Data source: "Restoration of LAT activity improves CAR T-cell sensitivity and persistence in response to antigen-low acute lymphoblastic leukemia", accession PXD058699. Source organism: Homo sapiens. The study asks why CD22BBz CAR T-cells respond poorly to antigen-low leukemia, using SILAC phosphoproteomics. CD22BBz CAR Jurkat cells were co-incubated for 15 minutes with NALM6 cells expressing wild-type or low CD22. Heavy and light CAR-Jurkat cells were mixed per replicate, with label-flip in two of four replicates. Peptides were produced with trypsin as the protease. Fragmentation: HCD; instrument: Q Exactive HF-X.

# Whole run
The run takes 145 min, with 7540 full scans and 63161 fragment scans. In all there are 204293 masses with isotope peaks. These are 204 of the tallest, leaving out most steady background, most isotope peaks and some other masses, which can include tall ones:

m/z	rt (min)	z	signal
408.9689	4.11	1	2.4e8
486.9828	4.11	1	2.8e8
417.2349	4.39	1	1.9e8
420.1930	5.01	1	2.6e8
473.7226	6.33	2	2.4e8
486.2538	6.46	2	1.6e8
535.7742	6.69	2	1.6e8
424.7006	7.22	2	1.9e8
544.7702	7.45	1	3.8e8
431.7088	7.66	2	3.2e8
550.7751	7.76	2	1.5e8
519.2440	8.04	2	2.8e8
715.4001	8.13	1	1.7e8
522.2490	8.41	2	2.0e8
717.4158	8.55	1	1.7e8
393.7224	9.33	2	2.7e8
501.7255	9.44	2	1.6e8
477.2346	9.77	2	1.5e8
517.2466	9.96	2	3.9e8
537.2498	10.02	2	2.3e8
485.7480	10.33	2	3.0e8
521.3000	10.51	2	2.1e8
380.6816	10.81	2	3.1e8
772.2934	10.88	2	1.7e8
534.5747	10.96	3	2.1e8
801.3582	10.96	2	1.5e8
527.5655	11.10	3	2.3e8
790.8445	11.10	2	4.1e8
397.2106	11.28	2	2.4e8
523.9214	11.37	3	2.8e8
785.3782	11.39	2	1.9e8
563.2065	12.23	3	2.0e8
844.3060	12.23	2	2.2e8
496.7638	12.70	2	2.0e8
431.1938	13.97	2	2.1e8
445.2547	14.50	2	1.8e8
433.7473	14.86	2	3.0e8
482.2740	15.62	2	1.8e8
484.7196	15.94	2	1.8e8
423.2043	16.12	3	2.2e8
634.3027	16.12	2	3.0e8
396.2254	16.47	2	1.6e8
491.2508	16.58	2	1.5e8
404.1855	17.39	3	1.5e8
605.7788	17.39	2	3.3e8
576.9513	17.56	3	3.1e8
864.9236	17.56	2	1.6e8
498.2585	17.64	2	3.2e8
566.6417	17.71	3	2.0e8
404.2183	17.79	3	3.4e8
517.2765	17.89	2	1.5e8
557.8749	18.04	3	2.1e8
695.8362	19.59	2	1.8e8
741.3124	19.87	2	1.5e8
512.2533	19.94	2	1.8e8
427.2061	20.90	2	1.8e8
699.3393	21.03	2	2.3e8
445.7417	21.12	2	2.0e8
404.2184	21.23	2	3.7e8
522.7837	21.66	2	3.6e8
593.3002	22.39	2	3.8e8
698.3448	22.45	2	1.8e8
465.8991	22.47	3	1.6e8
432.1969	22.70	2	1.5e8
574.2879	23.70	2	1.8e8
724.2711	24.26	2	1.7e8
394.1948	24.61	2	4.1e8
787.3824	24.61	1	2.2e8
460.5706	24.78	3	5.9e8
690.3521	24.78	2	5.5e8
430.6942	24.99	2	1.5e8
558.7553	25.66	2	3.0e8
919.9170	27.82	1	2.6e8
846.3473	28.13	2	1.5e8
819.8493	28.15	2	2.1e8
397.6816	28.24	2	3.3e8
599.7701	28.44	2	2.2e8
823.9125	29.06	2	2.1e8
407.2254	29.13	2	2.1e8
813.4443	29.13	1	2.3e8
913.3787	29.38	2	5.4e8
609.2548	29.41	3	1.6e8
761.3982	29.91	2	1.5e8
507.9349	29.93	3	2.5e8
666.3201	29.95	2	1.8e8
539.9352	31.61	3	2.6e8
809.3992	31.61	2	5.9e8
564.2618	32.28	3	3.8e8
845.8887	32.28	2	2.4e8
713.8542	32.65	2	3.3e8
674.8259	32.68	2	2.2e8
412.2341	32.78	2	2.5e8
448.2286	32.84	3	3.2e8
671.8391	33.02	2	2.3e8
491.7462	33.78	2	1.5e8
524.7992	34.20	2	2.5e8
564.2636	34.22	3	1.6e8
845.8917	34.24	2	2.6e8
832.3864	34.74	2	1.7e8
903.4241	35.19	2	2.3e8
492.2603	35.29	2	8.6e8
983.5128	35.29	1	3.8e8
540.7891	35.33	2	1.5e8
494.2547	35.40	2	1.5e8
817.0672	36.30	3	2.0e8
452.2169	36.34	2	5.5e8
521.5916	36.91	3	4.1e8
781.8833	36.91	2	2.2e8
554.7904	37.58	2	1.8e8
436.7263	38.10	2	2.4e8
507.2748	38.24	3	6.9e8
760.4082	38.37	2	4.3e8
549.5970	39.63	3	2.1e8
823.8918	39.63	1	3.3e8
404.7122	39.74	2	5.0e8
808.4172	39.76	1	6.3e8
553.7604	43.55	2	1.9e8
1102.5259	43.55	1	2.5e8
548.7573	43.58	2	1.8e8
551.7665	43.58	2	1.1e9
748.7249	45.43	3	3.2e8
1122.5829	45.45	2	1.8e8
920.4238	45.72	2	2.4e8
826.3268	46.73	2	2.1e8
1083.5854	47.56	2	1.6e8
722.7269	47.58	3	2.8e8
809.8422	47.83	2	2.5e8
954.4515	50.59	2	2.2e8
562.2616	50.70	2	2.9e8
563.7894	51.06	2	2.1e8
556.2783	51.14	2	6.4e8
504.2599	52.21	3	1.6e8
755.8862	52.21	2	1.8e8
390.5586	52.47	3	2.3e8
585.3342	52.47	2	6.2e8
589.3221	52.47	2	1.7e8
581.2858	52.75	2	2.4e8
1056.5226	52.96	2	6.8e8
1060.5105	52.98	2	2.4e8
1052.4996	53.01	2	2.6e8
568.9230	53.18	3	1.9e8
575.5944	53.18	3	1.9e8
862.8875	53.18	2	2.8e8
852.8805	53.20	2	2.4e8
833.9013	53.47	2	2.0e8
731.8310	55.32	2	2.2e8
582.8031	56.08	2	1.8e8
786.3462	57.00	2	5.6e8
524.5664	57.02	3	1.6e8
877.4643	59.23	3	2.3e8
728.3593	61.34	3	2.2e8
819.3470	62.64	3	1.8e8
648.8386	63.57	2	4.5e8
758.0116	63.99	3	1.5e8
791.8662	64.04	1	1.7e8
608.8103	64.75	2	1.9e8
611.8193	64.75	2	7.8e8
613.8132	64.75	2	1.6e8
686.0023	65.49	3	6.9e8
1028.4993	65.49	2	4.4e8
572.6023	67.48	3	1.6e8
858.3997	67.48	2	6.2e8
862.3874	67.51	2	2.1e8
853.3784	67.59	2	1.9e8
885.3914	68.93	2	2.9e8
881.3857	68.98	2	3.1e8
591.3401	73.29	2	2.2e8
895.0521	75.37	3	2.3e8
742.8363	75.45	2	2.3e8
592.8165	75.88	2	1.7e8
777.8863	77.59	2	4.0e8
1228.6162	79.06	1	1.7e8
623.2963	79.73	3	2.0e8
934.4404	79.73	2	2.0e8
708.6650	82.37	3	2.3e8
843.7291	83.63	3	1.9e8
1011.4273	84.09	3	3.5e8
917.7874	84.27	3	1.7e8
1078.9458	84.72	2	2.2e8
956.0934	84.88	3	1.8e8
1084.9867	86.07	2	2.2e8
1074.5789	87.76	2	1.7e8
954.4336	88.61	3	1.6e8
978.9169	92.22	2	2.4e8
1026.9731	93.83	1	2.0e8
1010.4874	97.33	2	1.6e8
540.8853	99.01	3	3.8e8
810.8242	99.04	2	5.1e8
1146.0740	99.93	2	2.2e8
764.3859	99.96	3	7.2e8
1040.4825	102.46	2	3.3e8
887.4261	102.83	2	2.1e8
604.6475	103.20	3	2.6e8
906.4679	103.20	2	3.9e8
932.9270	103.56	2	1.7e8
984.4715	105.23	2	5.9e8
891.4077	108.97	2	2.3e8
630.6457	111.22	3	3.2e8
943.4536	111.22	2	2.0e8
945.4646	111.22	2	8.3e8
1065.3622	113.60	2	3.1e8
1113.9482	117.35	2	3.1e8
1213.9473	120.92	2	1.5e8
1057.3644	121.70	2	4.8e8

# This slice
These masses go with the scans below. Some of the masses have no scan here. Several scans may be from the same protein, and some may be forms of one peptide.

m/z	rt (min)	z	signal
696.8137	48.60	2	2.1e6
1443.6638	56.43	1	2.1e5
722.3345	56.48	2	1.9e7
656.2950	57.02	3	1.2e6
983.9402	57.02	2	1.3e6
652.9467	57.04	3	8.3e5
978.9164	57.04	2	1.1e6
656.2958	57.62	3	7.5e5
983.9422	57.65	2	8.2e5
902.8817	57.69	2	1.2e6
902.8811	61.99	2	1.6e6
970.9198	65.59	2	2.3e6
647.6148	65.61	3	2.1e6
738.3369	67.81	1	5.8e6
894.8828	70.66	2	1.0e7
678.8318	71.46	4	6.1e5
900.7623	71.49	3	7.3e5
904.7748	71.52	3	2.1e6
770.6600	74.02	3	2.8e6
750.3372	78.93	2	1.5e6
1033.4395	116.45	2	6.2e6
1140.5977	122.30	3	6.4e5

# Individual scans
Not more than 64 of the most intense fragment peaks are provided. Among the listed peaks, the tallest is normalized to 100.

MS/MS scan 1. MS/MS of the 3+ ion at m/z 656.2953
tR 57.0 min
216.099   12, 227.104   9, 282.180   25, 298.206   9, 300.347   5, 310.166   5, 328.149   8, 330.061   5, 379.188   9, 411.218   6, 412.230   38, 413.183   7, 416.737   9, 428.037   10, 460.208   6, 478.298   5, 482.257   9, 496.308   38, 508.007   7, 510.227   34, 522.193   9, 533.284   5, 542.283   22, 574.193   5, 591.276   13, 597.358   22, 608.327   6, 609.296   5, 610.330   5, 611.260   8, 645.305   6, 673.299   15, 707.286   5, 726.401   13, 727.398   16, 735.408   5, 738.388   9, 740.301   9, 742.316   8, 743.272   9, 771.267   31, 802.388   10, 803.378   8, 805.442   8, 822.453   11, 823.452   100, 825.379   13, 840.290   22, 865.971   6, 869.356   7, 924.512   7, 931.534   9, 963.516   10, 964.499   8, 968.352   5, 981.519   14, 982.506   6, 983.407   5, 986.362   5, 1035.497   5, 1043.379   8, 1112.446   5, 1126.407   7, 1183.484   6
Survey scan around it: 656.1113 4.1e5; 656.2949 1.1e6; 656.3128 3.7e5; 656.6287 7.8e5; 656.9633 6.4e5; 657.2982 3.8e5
Possible sequences:
* R[Label:13C(6)]M[Oxidation]S[Phospho]MYSQGTPETPTFK[Label:2H(4)]: 0.95
From: Rho family-interacting cell polarization regulator 2 (RIPOR2, Q9Y4F9)
Fragment annotation: 216.099 is internal-SQ | 227.104 is internal-PE | 298.206 is y2 | 310.166 is b2 | 328.149 is internal-TPE | 379.188 is b3-H3PO4 | 412.230 is y7++ | 478.298 is y4-H2O | 482.257 is y9-H2O++ | 496.308 is y4 | 510.227 is b4-H3PO4 | 522.193 is b8++ | 597.358 is y5 | 673.299 is b5-H3PO4 | 726.401 is y6 | 743.272 is a5 | 771.267 is b5 | 805.442 is y7-H2O | 823.452 is y7 | 840.290 is b6-H2O | 924.512 is y8 | 963.516 is y9-H2O | 964.499 is y9-NH3 | 968.352 is b7-H2O | 981.519 is y9 | 986.362 is b7 | 1043.379 is b8 | 1126.407 is b9-H2O

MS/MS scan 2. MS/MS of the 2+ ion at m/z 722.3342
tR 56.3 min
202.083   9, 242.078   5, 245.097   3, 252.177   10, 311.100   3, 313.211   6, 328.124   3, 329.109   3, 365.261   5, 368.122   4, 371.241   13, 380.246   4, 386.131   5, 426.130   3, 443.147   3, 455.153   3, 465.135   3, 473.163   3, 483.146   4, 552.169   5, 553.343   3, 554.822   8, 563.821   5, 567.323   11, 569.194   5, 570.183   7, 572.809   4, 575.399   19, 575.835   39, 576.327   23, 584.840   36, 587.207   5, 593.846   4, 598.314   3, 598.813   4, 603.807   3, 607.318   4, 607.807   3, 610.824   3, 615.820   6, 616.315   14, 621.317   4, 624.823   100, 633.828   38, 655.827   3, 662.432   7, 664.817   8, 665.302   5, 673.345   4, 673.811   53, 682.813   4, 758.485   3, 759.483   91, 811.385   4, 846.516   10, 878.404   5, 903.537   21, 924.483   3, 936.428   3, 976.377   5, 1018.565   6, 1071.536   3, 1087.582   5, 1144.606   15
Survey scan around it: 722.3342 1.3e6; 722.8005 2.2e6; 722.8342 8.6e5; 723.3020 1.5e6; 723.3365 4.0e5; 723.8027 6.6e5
Possible sequences:
* NSGS[Phospho]DGSPSPLLAR[Label:13C(6)]: 0.99
From: Nck-associated protein 5-like (NCKAP5L, Q9HCH0)
Fragment annotation: 202.083 is b2 | 242.078 is b3-NH3 | 252.177 is y2 | 328.124 is b4-H3PO4 | 365.261 is y3 | 371.241 is y7-H2O++ | 380.246 is y7++ | 572.809 is y12-H3PO4++ | 575.399 is y5 | 587.207 is b7-H3PO4 | 662.432 is y6 | 673.345 is p-H3PO4++ | 759.483 is y7 | 846.516 is y8 | 903.537 is y9 | 1018.565 is y10 | 1087.582 is y11-H3PO4 | 1144.606 is y12-H3PO4

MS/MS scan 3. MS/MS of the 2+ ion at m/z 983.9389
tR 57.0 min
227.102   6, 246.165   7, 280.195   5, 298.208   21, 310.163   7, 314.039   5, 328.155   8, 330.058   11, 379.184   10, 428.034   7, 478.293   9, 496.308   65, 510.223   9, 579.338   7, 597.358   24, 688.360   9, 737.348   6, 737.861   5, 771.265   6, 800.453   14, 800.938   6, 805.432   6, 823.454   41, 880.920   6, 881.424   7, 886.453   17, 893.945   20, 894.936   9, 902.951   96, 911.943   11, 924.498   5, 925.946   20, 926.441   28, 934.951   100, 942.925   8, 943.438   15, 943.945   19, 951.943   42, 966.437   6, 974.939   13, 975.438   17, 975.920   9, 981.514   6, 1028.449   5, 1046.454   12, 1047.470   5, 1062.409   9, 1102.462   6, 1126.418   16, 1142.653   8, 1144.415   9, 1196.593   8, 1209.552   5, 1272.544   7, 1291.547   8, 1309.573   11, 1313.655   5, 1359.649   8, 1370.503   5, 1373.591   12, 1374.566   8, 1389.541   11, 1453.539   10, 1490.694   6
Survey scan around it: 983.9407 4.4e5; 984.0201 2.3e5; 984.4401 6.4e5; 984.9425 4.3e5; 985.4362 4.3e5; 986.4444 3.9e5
The same neutral mass as scan 1, in a different charge state and at about the same time. Shared peaks include scan 1's b2, b5, y2, y4, y5, y7, y8 and y9.
Possible sequences:
* R[Label:13C(6)]M[Oxidation]S[Phospho]MYSQGTPETPTFK[Label:2H(4)]: 0.98
From: Rho family-interacting cell polarization regulator 2 (RIPOR2, Q9Y4F9)
Fragment annotation: 227.102 is internal-PE | 246.165 is b2-CH4SO | 280.195 is y2-H2O | 298.208 is y2 | 310.163 is b2 | 379.184 is b3-H3PO4 | 478.293 is y4-H2O | 496.308 is y4 | 510.223 is b4-H3PO4 | 579.338 is y5-H2O | 597.358 is y5 | 737.348 is y13-NH3++ | 771.265 is b5 | 805.432 is y7-H2O | 823.454 is y7 | 924.498 is y8 | 934.951 is p-H3PO4++ | 951.943 is p-CH4SO++ | 974.939 is p-H2O++ | 975.438 is p-NH3++ | 981.514 is y9 | 1046.454 is b9-H3PO4 | 1126.418 is b9-H2O | 1144.415 is b9 | 1196.593 is y11 | 1272.544 is b11-H3PO4 | 1359.649 is y12 | 1370.503 is b11 | 1373.591 is b12-H3PO4 | 1453.539 is b12-H2O | 1490.694 is y13

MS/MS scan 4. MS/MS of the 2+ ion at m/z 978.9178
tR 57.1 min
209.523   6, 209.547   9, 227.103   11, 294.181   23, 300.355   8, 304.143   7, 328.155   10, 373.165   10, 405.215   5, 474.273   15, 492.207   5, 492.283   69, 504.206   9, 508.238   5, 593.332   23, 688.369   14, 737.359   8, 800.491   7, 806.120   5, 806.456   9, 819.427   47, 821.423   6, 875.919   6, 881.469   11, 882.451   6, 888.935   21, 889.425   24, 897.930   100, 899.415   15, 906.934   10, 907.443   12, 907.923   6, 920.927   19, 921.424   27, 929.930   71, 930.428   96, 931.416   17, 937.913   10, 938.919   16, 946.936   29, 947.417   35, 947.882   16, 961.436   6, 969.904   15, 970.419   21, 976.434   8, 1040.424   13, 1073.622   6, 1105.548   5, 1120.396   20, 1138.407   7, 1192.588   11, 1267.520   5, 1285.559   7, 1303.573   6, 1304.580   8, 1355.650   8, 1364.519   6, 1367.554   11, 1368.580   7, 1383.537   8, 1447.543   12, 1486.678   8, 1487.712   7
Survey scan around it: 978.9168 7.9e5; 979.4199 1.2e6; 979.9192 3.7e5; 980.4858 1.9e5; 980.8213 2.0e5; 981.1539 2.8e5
Possible sequences:
* RM[Oxidation]S[Phospho]MYSQGTPETPTFK: 0.98
From: Rho family-interacting cell polarization regulator 2 (RIPOR2, Q9Y4F9)
Fragment annotation: 294.181 is y2 | 304.143 is b2 | 373.165 is b3-H3PO4 | 474.273 is y4-H2O | 492.283 is y4 | 504.206 is b4-H3PO4 | 593.332 is y5 | 819.427 is y7 | 929.930 is p-H3PO4++ | 930.428 is p-H3PO4++ M+1 | 969.904 is p-H2O++ | 1040.424 is b9-H3PO4 | 1105.548 is y10 | 1120.396 is b9-H2O | 1138.407 is b9 | 1192.588 is y11 | 1355.650 is y12 | 1364.519 is b11 | 1447.543 is b12-H2O | 1486.678 is y13

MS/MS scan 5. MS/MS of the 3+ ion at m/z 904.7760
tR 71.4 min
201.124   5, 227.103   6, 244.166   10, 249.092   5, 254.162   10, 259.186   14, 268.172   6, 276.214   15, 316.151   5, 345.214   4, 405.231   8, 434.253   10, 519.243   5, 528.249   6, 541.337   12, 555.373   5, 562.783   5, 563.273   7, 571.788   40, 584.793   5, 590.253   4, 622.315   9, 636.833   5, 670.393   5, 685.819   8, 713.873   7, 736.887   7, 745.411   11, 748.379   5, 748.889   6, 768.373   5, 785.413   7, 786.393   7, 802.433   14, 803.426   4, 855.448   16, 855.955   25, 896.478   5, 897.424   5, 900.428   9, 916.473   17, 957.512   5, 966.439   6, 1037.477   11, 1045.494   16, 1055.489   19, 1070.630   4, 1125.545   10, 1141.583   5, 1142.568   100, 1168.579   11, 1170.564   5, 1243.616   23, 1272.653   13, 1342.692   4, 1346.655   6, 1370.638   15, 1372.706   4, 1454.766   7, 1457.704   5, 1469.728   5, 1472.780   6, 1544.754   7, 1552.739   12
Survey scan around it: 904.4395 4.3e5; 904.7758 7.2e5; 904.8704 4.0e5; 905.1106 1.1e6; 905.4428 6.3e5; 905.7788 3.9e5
Possible sequences:
* LR[Label:13C(6)]PS[Phospho]IDESAISDVTPENGPSGVHSR[Label:13C(6)]: 0.99
From: Zinc finger and BTB domain-containing protein 5 (ZBTB5, O15062)
Fragment annotation: 201.124 is internal-IS | 227.103 is internal-PE | 259.186 is b2-NH3 | 268.172 is y2 | 276.214 is b2 | 316.151 is internal-ISD | 405.231 is y3 | 519.243 is b9-H2O++ | 528.249 is b9++ | 555.373 is b5-H3PO4 | 562.783 is y11-H2O++ | 563.273 is y11-NH3++ | 571.788 is y11++ | 584.793 is b10++ | 622.315 is y12++ | 636.833 is b12-H3PO4++ | 670.393 is b6-H3PO4 | 685.819 is b12++ | 736.887 is b14-H3PO4++ | 745.411 is y7 | 768.373 is b6 | 785.413 is y8-NH3 | 802.433 is y8 | 897.424 is b7 | 916.473 is y9 | 957.512 is b9-H3PO4 | 966.439 is b8-H2O | 1037.477 is b9-H2O | 1045.494 is y10 | 1055.489 is b9 | 1125.545 is y11-NH3 | 1142.568 is y11 | 1168.579 is b10 | 1243.616 is y12 | 1272.653 is b12-H3PO4 | 1342.692 is y13 | 1370.638 is b12 | 1457.704 is y14 | 1472.780 is b14-H3PO4 | 1544.754 is y15 | 1552.739 is b14-H2O

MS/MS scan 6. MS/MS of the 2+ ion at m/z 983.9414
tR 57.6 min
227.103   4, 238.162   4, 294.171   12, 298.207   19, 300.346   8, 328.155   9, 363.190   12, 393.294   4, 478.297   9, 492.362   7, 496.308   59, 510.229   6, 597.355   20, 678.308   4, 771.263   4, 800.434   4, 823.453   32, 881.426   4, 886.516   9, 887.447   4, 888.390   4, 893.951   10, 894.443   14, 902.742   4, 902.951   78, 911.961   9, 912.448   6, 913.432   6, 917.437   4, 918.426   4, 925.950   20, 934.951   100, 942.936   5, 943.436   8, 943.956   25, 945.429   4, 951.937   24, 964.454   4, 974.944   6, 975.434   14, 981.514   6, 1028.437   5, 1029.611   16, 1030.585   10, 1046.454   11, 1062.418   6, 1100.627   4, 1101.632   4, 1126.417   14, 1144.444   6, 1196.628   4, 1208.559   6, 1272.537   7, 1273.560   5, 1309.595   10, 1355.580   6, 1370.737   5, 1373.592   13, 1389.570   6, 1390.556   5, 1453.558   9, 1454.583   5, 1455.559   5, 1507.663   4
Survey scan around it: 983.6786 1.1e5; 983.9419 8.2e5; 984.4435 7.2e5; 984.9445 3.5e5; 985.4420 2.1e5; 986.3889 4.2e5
The same neutral mass as scan 1, in a different charge state. A modification may sit on another residue here, which would move the fragments between the two sites. Recurring here: that scan's b5, y2, y4, y5, y7 and y9.
Possible sequences:
* R[Label:13C(6)]MS[Phospho]M[Oxidation]YSQGTPETPTFK[Label:2H(4)]: 0.98
From: Rho family-interacting cell polarization regulator 2 (RIPOR2, Q9Y4F9)
Fragment annotation: 227.103 is internal-PE | 294.171 is b2 | 298.207 is y2 | 363.190 is b3-H3PO4 | 478.297 is y4-H2O | 496.308 is y4 | 510.229 is b4-H3PO4 | 597.355 is y5 | 771.263 is b5 | 823.453 is y7 | 888.390 is b7-H3PO4 | 934.951 is p-H3PO4++ | 951.937 is p-CH4SO++ | 974.944 is p-H2O++ | 975.434 is p-NH3++ | 981.514 is y9 | 1046.454 is b9-H3PO4 | 1126.417 is b9-H2O | 1144.444 is b9 | 1196.628 is y11 | 1272.537 is b11-H3PO4 | 1373.592 is b12-H3PO4 | 1453.558 is b12-H2O

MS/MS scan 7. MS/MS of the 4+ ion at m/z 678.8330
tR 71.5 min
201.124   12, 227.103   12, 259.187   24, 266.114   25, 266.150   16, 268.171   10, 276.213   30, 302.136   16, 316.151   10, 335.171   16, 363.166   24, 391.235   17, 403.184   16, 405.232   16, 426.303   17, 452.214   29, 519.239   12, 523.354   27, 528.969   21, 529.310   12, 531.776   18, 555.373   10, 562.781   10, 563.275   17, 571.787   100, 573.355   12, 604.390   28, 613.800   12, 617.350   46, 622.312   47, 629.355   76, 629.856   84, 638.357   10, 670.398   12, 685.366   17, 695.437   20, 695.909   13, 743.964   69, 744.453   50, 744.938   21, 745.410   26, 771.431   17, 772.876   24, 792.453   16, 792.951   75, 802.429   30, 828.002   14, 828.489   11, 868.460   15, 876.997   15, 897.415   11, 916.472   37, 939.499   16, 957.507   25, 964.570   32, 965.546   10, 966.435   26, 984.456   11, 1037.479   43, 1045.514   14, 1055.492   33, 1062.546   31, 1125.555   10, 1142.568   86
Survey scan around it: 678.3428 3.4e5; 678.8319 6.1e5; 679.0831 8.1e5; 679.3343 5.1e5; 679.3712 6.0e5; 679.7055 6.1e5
Same neutral mass as scan 5, at another charge and at about the same time. Recurring here: that scan's y3, y7, y8, y9, y10, y11, y11++ and y12++.
Possible sequences:
* LR[Label:13C(6)]PS[Phospho]IDESAISDVTPENGPSGVHSR[Label:13C(6)]: 0.99
From: Zinc finger and BTB domain-containing protein 5 (ZBTB5, O15062)
Fragment annotation: 201.124 is internal-IS | 227.103 is internal-PE | 259.187 is b2-NH3 | 268.171 is y2 | 276.213 is b2 | 302.136 is internal-SDV | 316.151 is internal-ISD | 403.184 is internal-SDVT | 405.232 is y3 | 519.239 is b9-H2O++ | 555.373 is b5-H3PO4 | 562.781 is y11-H2O++ | 563.275 is y11-NH3++ | 571.787 is y11++ | 613.800 is y12-NH3++ | 622.312 is y12++ | 670.398 is b6-H3PO4 | 745.410 is y7 | 772.876 is y15++ | 802.429 is y8 | 897.415 is b7 | 916.472 is y9 | 957.507 is b9-H3PO4 | 966.435 is b8-H2O | 984.456 is b8 | 1037.479 is b9-H2O | 1045.514 is y10 | 1055.492 is b9 | 1142.568 is y11

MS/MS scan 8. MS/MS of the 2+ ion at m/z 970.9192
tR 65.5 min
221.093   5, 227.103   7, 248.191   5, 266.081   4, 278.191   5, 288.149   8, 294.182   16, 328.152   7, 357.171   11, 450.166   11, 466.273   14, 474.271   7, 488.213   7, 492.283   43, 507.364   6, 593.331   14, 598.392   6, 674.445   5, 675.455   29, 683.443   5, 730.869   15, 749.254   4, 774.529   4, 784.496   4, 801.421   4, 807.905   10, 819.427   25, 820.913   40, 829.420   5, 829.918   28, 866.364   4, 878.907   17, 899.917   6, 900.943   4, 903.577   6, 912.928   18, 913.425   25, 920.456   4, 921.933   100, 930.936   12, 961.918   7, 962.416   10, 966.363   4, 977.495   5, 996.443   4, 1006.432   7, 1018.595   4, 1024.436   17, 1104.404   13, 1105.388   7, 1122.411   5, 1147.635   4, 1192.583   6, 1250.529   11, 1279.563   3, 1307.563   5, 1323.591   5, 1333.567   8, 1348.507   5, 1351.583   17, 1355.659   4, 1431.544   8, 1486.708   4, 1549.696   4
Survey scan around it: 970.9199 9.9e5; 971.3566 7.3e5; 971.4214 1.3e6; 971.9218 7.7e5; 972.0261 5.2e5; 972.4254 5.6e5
Compared with scan 4, the neutral mass is about 16.00 Da lighter. Shared peaks include that scan's y2, y4, y5, y7, y11, y12 and y13. Shifted by that mass: scan 4's b2 to 288.149, b9 to 1122.411, b11 to 1348.507.
Possible sequences:
* RMS[Phospho]MYSQGTPETPTFK: 0.99
From: Rho family-interacting cell polarization regulator 2 (RIPOR2, Q9Y4F9)
Fragment annotation: 227.103 is internal-PE | 288.149 is b2 | 294.182 is y2 | 328.152 is internal-TPE | 357.171 is b3-H3PO4 | 474.271 is y4-H2O | 488.213 is b4-H3PO4 | 492.283 is y4 | 593.331 is y5 | 749.254 is b5 | 801.421 is y7-H2O | 819.427 is y7 | 866.364 is b7-H3PO4 | 921.933 is p-H3PO4++ | 961.918 is p-H2O++ | 962.416 is p-NH3++ | 977.495 is y9 | 1024.436 is b9-H3PO4 | 1104.404 is b9-H2O | 1105.388 is b9-NH3 | 1122.411 is b9 | 1192.583 is y11 | 1250.529 is b11-H3PO4 | 1348.507 is b11 | 1351.583 is b12-H3PO4 | 1355.659 is y12 | 1431.544 is b12-H2O | 1486.708 is y13 | 1549.696 is b14-H3PO4

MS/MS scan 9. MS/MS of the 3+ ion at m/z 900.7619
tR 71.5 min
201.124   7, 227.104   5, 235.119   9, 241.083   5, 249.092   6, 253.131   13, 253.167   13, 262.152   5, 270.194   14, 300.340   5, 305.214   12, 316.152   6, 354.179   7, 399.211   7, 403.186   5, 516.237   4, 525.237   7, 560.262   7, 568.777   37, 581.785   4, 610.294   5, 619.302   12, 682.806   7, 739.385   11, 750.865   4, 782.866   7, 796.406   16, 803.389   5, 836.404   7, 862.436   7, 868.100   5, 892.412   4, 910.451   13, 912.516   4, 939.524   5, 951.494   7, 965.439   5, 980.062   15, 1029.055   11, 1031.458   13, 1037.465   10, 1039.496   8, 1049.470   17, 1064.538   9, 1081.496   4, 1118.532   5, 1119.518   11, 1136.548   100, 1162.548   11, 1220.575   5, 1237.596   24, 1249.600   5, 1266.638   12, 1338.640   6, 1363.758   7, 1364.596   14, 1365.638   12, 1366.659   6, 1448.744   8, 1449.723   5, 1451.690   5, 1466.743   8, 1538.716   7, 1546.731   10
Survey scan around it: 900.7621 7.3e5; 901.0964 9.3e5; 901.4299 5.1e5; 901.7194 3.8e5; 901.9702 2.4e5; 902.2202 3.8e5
Possible sequences:
* LRPS[Phospho]IDESAISDVTPENGPSGVHSR: 0.80
* LRPSIDES[Phospho]AISDVTPENGPSGVHSR: 0.20
From: Zinc finger and BTB domain-containing protein 5 (ZBTB5, O15062)
Fragment annotation (best match): 201.124 is internal-IS | 227.104 is internal-PE | 253.167 is b2-NH3 | 262.152 is y2 | 270.194 is b2 | 316.152 is internal-ISD | 399.211 is y3 | 403.186 is internal-SDVT | 516.237 is b4-H2O | 525.237 is b9++ | 560.262 is y11-NH3++ | 568.777 is y11++ | 581.785 is b10++ | 610.294 is y12-H2O++ | 619.302 is y12++ | 682.806 is b12++ | 739.385 is y7 | 782.866 is b14++ | 796.406 is y8 | 868.100 is p-H3PO4+++ | 910.451 is y9 | 951.494 is b9-H3PO4 | 1031.458 is b9-H2O | 1039.496 is y10 | 1049.470 is b9 | 1118.532 is y11-H2O | 1119.518 is y11-NH3 | 1136.548 is y11 | 1162.548 is b10 | 1220.575 is y12-NH3 | 1237.596 is y12 | 1266.638 is b12-H3PO4 | 1451.690 is y14 | 1466.743 is b14-H3PO4 | 1538.716 is y15 | 1546.731 is b14-H2O

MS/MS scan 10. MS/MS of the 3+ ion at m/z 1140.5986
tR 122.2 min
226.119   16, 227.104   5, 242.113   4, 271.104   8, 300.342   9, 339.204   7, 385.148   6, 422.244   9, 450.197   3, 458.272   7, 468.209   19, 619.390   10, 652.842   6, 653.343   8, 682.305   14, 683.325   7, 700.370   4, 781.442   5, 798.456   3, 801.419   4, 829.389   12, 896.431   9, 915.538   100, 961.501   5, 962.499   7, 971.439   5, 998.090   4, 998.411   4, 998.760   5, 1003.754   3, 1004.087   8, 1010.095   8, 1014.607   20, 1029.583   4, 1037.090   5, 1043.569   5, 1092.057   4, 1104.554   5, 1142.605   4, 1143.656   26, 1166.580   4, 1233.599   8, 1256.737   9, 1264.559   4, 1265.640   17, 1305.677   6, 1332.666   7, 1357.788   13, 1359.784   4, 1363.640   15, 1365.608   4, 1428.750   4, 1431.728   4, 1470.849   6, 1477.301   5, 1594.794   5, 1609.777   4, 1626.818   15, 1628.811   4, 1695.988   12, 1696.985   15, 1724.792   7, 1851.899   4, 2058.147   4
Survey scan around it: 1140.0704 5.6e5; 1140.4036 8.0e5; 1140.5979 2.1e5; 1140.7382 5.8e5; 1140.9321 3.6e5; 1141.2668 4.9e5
Possible sequences:
* GPSPEPPPS[Phospho]PLQVPTYPQLTLEVPQAPEVLR[Label:13C(6)]: 0.90
From: Nck-associated protein 5-like (NCKAP5L, Q9HCH0)
Fragment annotation: 226.119 is internal-PQ | 227.104 is internal-PE | 242.113 is b3 | 339.204 is internal-PLQ | 450.197 is b5-H2O | 458.272 is y8++ | 468.209 is b5 | 619.390 is y5 | 700.370 is internal-PTYPQL | 915.538 is y8 | 1014.607 is y9 | 1143.656 is y10 | 1166.580 is b12-H3PO4 | 1256.737 is y11 | 1264.559 is b12 | 1265.640 is b13-H3PO4 | 1357.788 is y12 | 1363.640 is b13 | 1470.849 is y13 | 1626.818 is b16-H3PO4 | 1695.988 is y15 | 1696.985 is y15 M+1 | 1724.792 is b16 | 1851.899 is b18-H3PO4

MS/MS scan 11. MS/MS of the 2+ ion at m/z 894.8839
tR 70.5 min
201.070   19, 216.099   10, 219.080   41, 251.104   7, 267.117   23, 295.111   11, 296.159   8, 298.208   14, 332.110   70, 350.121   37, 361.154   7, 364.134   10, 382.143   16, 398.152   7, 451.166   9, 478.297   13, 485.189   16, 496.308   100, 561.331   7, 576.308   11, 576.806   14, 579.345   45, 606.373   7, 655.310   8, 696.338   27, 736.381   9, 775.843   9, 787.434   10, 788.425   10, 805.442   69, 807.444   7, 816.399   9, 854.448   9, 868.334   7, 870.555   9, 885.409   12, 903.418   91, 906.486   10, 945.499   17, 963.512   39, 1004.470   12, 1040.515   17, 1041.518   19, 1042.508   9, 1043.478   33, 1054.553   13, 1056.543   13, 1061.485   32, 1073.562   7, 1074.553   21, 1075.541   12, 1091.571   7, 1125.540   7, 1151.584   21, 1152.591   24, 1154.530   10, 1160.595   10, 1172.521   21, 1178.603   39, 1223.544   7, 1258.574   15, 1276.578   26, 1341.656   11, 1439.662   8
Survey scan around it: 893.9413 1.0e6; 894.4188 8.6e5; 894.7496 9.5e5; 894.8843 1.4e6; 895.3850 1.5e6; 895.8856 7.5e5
Possible sequences:
* MSMYSQGTPET[Phospho]PTFK[Label:2H(4)]: 0.98
From: Rho family-interacting cell polarization regulator 2 (RIPOR2, Q9Y4F9)
Fragment annotation: 201.070 is b2-H2O | 216.099 is internal-SQ | 219.080 is b2 | 251.104 is internal-YS | 267.117 is internal-MY-CO | 295.111 is internal-MY | 298.208 is y2 | 332.110 is b3-H2O | 350.121 is b3 | 364.134 is internal-SMY-H2O | 382.143 is internal-SMY | 478.297 is y4-H2O | 496.308 is y4 | 579.345 is y5-H3PO4 | 805.442 is y7-H3PO4 | 868.334 is b8-H2O | 885.409 is y7-H2O | 903.418 is y7 | 906.486 is y8-H3PO4 | 963.512 is y9-H3PO4 | 1004.470 is y8 | 1043.478 is y9-H2O | 1061.485 is y9 | 1091.571 is y10-H3PO4 | 1172.521 is y10-NH3 | 1178.603 is y11-H3PO4 | 1258.574 is y11-H2O | 1276.578 is y11 | 1341.656 is y12-H3PO4

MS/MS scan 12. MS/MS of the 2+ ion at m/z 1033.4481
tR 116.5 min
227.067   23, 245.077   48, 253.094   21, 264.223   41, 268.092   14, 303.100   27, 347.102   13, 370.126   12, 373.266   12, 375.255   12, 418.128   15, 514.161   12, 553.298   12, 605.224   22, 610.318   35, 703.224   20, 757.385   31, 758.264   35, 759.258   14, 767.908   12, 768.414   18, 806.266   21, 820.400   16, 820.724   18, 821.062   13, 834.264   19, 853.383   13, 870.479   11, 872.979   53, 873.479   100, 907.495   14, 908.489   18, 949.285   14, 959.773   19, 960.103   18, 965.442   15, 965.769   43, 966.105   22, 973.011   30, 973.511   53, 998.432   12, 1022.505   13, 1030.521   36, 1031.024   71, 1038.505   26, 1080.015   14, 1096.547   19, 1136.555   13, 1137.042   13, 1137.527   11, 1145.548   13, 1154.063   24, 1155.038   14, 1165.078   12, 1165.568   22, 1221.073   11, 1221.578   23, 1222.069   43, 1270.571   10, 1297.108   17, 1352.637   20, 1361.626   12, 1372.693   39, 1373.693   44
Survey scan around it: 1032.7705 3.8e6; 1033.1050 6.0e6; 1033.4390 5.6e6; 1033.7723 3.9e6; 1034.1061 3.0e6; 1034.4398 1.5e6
Possible sequences: no confident match

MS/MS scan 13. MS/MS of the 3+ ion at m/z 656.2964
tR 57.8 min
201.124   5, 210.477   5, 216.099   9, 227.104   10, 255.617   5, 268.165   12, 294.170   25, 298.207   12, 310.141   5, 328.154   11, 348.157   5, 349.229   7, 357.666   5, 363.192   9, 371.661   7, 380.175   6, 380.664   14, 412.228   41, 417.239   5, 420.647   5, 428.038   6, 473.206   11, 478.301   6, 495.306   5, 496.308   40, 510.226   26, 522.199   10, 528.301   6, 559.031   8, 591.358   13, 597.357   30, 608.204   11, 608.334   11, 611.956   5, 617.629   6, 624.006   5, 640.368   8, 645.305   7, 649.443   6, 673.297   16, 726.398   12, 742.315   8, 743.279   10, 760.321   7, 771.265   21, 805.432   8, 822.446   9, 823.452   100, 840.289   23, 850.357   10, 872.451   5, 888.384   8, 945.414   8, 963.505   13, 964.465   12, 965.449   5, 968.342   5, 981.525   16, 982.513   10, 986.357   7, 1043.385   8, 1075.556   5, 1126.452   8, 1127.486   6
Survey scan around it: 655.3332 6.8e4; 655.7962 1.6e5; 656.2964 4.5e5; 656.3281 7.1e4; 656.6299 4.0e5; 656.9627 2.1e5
Same neutral mass as scan 6, in a different charge state and at about the same time. Shared peaks include that scan's b2, b5, y2, y4, y5, y7 and y9.
Possible sequences:
* R[Label:13C(6)]MS[Phospho]M[Oxidation]YSQGTPETPTFK[Label:2H(4)]: 0.95
* R[Label:13C(6)]M[Oxidation]S[Phospho]MYSQGTPETPTFK[Label:2H(4)]: 0.05
From: Rho family-interacting cell polarization regulator 2 (RIPOR2, Q9Y4F9)
Fragment annotation (best match): 216.099 is internal-SQ | 227.104 is internal-PE | 255.617 is b4-H3PO4++ | 294.170 is b2 | 298.207 is y2 | 310.141 is internal-TPE-H2O | 328.154 is internal-TPE | 363.192 is b3-H3PO4 | 380.664 is b6-H3PO4++ | 412.228 is y7++ | 420.647 is b6-H2O++ | 473.206 is b8-H3PO4++ | 478.301 is y4-H2O | 496.308 is y4 | 510.226 is b4-H3PO4 | 522.199 is b8++ | 597.357 is y5 | 608.204 is b4 | 673.297 is b5-H3PO4 | 726.398 is y6 | 760.321 is b6-H3PO4 | 771.265 is b5 | 805.432 is y7-H2O | 823.452 is y7 | 840.289 is b6-H2O | 888.384 is b7-H3PO4 | 945.414 is b8-H3PO4 | 963.505 is y9-H2O | 968.342 is b7-H2O | 981.525 is y9 | 986.357 is b7 | 1043.385 is b8

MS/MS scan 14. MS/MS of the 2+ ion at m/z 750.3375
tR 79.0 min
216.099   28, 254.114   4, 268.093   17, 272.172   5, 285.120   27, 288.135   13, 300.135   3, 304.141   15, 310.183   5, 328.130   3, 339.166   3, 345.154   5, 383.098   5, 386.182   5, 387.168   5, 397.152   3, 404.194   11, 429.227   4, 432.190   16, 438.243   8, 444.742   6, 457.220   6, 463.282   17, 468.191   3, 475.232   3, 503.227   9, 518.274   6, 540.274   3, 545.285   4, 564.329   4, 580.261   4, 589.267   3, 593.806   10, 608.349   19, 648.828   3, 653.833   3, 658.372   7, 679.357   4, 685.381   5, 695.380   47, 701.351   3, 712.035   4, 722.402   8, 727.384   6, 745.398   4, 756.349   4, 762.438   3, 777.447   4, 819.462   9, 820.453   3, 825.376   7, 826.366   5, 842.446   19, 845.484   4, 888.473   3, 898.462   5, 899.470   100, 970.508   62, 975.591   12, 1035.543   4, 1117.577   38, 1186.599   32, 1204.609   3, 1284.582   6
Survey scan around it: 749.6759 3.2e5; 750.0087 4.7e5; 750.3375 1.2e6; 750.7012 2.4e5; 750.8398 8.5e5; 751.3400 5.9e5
Possible sequences:
* SQS[Phospho]FAGFSGLQER[Label:13C(6)]: 0.98
From: Rho family-interacting cell polarization regulator 2 (RIPOR2, Q9Y4F9)
Fragment annotation: 216.099 is b2 | 285.120 is b3-H3PO4 | 310.183 is y2 | 383.098 is b3 | 432.190 is b4-H3PO4 | 438.243 is y3 | 503.227 is b5-H3PO4 | 593.806 is y11-H3PO4++ | 608.349 is y5 | 695.380 is y6 | 701.351 is p-H3PO4++ | 842.446 is y7 | 899.470 is y8 | 970.508 is y9 | 1117.577 is y10 | 1186.599 is y11-H3PO4 | 1284.582 is y11

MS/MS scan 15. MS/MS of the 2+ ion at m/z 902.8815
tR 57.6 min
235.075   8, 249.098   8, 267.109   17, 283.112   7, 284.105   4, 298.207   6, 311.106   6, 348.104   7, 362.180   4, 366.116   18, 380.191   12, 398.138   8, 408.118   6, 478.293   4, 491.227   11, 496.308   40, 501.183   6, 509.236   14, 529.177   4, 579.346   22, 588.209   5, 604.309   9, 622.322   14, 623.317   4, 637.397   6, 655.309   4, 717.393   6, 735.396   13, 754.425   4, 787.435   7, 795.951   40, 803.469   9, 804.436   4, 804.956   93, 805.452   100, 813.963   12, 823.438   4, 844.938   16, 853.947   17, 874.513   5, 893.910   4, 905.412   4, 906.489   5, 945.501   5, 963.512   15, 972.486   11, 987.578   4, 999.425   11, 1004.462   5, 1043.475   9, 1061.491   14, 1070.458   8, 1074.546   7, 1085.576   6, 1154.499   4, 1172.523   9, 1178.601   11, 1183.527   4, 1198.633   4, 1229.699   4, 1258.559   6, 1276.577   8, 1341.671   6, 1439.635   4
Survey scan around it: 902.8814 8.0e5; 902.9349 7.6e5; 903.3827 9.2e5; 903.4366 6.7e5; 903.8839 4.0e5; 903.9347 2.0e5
Relative to scan 11, this peptide measures about 16.00 Da heavier. Recurring here: scan 11's y2, y4, y8, y9 and y11. Moved by the same mass: scan 11's b2 to 235.075, b3 to 366.116.
Possible sequences:
* M[Oxidation]SMYSQGTPET[Phospho]PTFK[Label:2H(4)]: 0.95
From: Rho family-interacting cell polarization regulator 2 (RIPOR2, Q9Y4F9)
Fragment annotation: 235.075 is b2 | 298.207 is y2 | 348.104 is b3-H2O | 366.116 is b3 | 408.118 is internal-PET[Phospho] | 478.293 is y4-H2O | 496.308 is y4 | 501.183 is a4 | 529.177 is b4 | 579.346 is y5-H3PO4 | 906.489 is y8-H3PO4 | 963.512 is y9-H3PO4 | 1004.462 is y8 | 1043.475 is y9-H2O | 1061.491 is y9 | 1172.523 is y10-NH3 | 1178.601 is y11-H3PO4 | 1258.559 is y11-H2O | 1276.577 is y11 | 1341.671 is y12-H3PO4 | 1439.635 is y12

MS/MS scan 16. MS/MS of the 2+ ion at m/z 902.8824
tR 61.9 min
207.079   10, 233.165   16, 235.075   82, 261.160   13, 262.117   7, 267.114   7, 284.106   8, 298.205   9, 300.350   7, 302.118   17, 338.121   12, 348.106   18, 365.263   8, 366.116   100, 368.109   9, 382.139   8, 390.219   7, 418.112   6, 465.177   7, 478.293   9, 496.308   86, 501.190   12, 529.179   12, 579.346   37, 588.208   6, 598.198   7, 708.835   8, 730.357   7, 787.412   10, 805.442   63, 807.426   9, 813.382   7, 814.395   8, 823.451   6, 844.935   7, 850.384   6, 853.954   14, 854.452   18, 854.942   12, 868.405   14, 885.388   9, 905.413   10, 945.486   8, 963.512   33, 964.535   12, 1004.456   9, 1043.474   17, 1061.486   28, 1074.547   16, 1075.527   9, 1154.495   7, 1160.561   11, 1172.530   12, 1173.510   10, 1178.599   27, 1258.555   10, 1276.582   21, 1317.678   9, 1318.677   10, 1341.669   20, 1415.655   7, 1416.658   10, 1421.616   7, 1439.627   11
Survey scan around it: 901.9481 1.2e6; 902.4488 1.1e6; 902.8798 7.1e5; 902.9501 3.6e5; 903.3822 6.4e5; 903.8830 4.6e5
Same precursor as scan 15, but 4 min later. Shared peaks include scan 15's b3, b4, y2, y4, y8, y9, y11 and y12.
Possible sequences:
* M[Oxidation]SMYSQGTPET[Phospho]PTFK[Label:2H(4)]: 0.95
From: Rho family-interacting cell polarization regulator 2 (RIPOR2, Q9Y4F9)
Fragment annotation: 207.079 is a2 | 235.075 is b2 | 298.205 is y2 | 302.118 is b3-CH4SO | 338.121 is a3 | 348.106 is b3-H2O | 366.116 is b3 | 465.177 is b4-CH4SO | 478.293 is y4-H2O | 496.308 is y4 | 529.179 is b4 | 579.346 is y5-H3PO4 | 598.198 is b5-H2O | 805.442 is y7-H3PO4 | 963.512 is y9-H3PO4 | 1004.456 is y8 | 1043.474 is y9-H2O | 1061.486 is y9 | 1172.530 is y10-NH3 | 1178.599 is y11-H3PO4 | 1258.555 is y11-H2O | 1276.582 is y11 | 1341.669 is y12-H3PO4 | 1421.616 is y12-H2O | 1439.627 is y12

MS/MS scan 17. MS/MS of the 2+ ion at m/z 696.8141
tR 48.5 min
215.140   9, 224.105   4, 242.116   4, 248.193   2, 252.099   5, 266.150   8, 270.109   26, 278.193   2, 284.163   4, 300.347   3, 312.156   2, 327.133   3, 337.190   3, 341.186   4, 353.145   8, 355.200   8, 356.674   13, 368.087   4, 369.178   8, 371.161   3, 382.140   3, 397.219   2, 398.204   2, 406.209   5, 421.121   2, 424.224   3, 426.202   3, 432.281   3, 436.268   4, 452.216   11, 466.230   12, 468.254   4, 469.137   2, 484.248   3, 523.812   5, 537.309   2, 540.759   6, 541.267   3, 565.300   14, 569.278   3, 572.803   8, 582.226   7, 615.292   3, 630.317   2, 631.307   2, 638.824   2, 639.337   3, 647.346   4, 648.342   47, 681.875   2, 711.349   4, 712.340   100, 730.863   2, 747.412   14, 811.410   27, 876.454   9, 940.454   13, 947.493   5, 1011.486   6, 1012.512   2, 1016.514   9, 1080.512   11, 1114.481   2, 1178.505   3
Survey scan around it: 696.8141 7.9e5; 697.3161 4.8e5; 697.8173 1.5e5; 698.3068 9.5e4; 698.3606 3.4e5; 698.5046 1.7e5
Possible sequences:
* LTS[Phospho]AEVPM[Oxidation]ATDR[Label:13C(6)]: 0.99
From: Rho family-interacting cell polarization regulator 2 (RIPOR2, Q9Y4F9)
Fragment annotation: 215.140 is b2 | 284.163 is b3-H3PO4 | 355.200 is b4-H3PO4 | 356.674 is y6++ | 368.087 is internal-S[Phospho]AE | 382.140 is b3 | 397.219 is y3 | 406.209 is y7++ | 468.254 is y4 | 469.137 is internal-TS[Phospho]AE | 484.248 is b5-H3PO4 | 540.759 is y10-H3PO4++ | 582.226 is b5 | 615.292 is y5 | 648.342 is y6-CH4SO | 712.340 is y6 | 747.412 is y7-CH4SO | 811.410 is y7 | 876.454 is y8-CH4SO | 940.454 is y8 | 947.493 is y9-CH4SO | 1011.486 is y9 | 1080.512 is y10-H3PO4 | 1178.505 is y10

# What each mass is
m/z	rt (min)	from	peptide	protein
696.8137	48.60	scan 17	LTS[Phospho]AEVPM[Oxidation]ATDR[Label:13C(6)]	RIPOR2
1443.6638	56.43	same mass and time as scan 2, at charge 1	NSGS[Phospho]DGSPSPLLAR[Label:13C(6)]	NCKAP5L
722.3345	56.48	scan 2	NSGS[Phospho]DGSPSPLLAR[Label:13C(6)]	NCKAP5L
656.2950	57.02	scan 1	R[Label:13C(6)]M[Oxidation]S[Phospho]MYSQGTPETPTFK[Label:2H(4)]	RIPOR2
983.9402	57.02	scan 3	R[Label:13C(6)]M[Oxidation]S[Phospho]MYSQGTPETPTFK[Label:2H(4)]	RIPOR2
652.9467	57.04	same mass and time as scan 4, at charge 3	RM[Oxidation]S[Phospho]MYSQGTPETPTFK	RIPOR2
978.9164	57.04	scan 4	RM[Oxidation]S[Phospho]MYSQGTPETPTFK	RIPOR2
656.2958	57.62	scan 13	R[Label:13C(6)]MS[Phospho]M[Oxidation]YSQGTPETPTFK[Label:2H(4)] (site uncertain)	RIPOR2
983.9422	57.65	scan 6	R[Label:13C(6)]MS[Phospho]M[Oxidation]YSQGTPETPTFK[Label:2H(4)]	RIPOR2
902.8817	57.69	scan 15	M[Oxidation]SMYSQGTPET[Phospho]PTFK[Label:2H(4)]	RIPOR2
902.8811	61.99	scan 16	M[Oxidation]SMYSQGTPET[Phospho]PTFK[Label:2H(4)]	RIPOR2
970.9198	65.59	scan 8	RMS[Phospho]MYSQGTPETPTFK	RIPOR2
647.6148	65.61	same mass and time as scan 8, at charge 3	RMS[Phospho]MYSQGTPETPTFK	RIPOR2
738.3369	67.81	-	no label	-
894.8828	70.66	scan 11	MSMYSQGTPET[Phospho]PTFK[Label:2H(4)]	RIPOR2
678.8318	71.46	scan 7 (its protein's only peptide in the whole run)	LR[Label:13C(6)]PS[Phospho]IDESAISDVTPENGPSGVHSR[Label:13C(6)]	ZBTB5 (rests on one peptide)
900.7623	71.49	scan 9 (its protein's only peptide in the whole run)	LRPS[Phospho]IDESAISDVTPENGPSGVHSR (site uncertain)	ZBTB5 (rests on one peptide)
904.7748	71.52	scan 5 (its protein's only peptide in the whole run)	LR[Label:13C(6)]PS[Phospho]IDESAISDVTPENGPSGVHSR[Label:13C(6)]	ZBTB5 (rests on one peptide)
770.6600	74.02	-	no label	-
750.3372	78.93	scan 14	SQS[Phospho]FAGFSGLQER[Label:13C(6)]	RIPOR2
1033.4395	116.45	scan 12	no label	-
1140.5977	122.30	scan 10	GPSPEPPPS[Phospho]PLQVPTYPQLTLEVPQAPEVLR[Label:13C(6)]	NCKAP5L

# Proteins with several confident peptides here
- Scans 1, 3, 4, 6, 8, 11, 13, 14, 15, 16 and 17: 4 peptides of Rho family-interacting cell polarization regulator 2 (RIPOR2, Q9Y4F9). These scans cover residues 19-31, 339-354 and 571-582 of its 1068 residues.
- Scans 2 and 10: 2 peptides of Nck-associated protein 5-like (NCKAP5L, Q9HCH0). These scans cover residues 490-503 and 569-599 of its 1334 residues.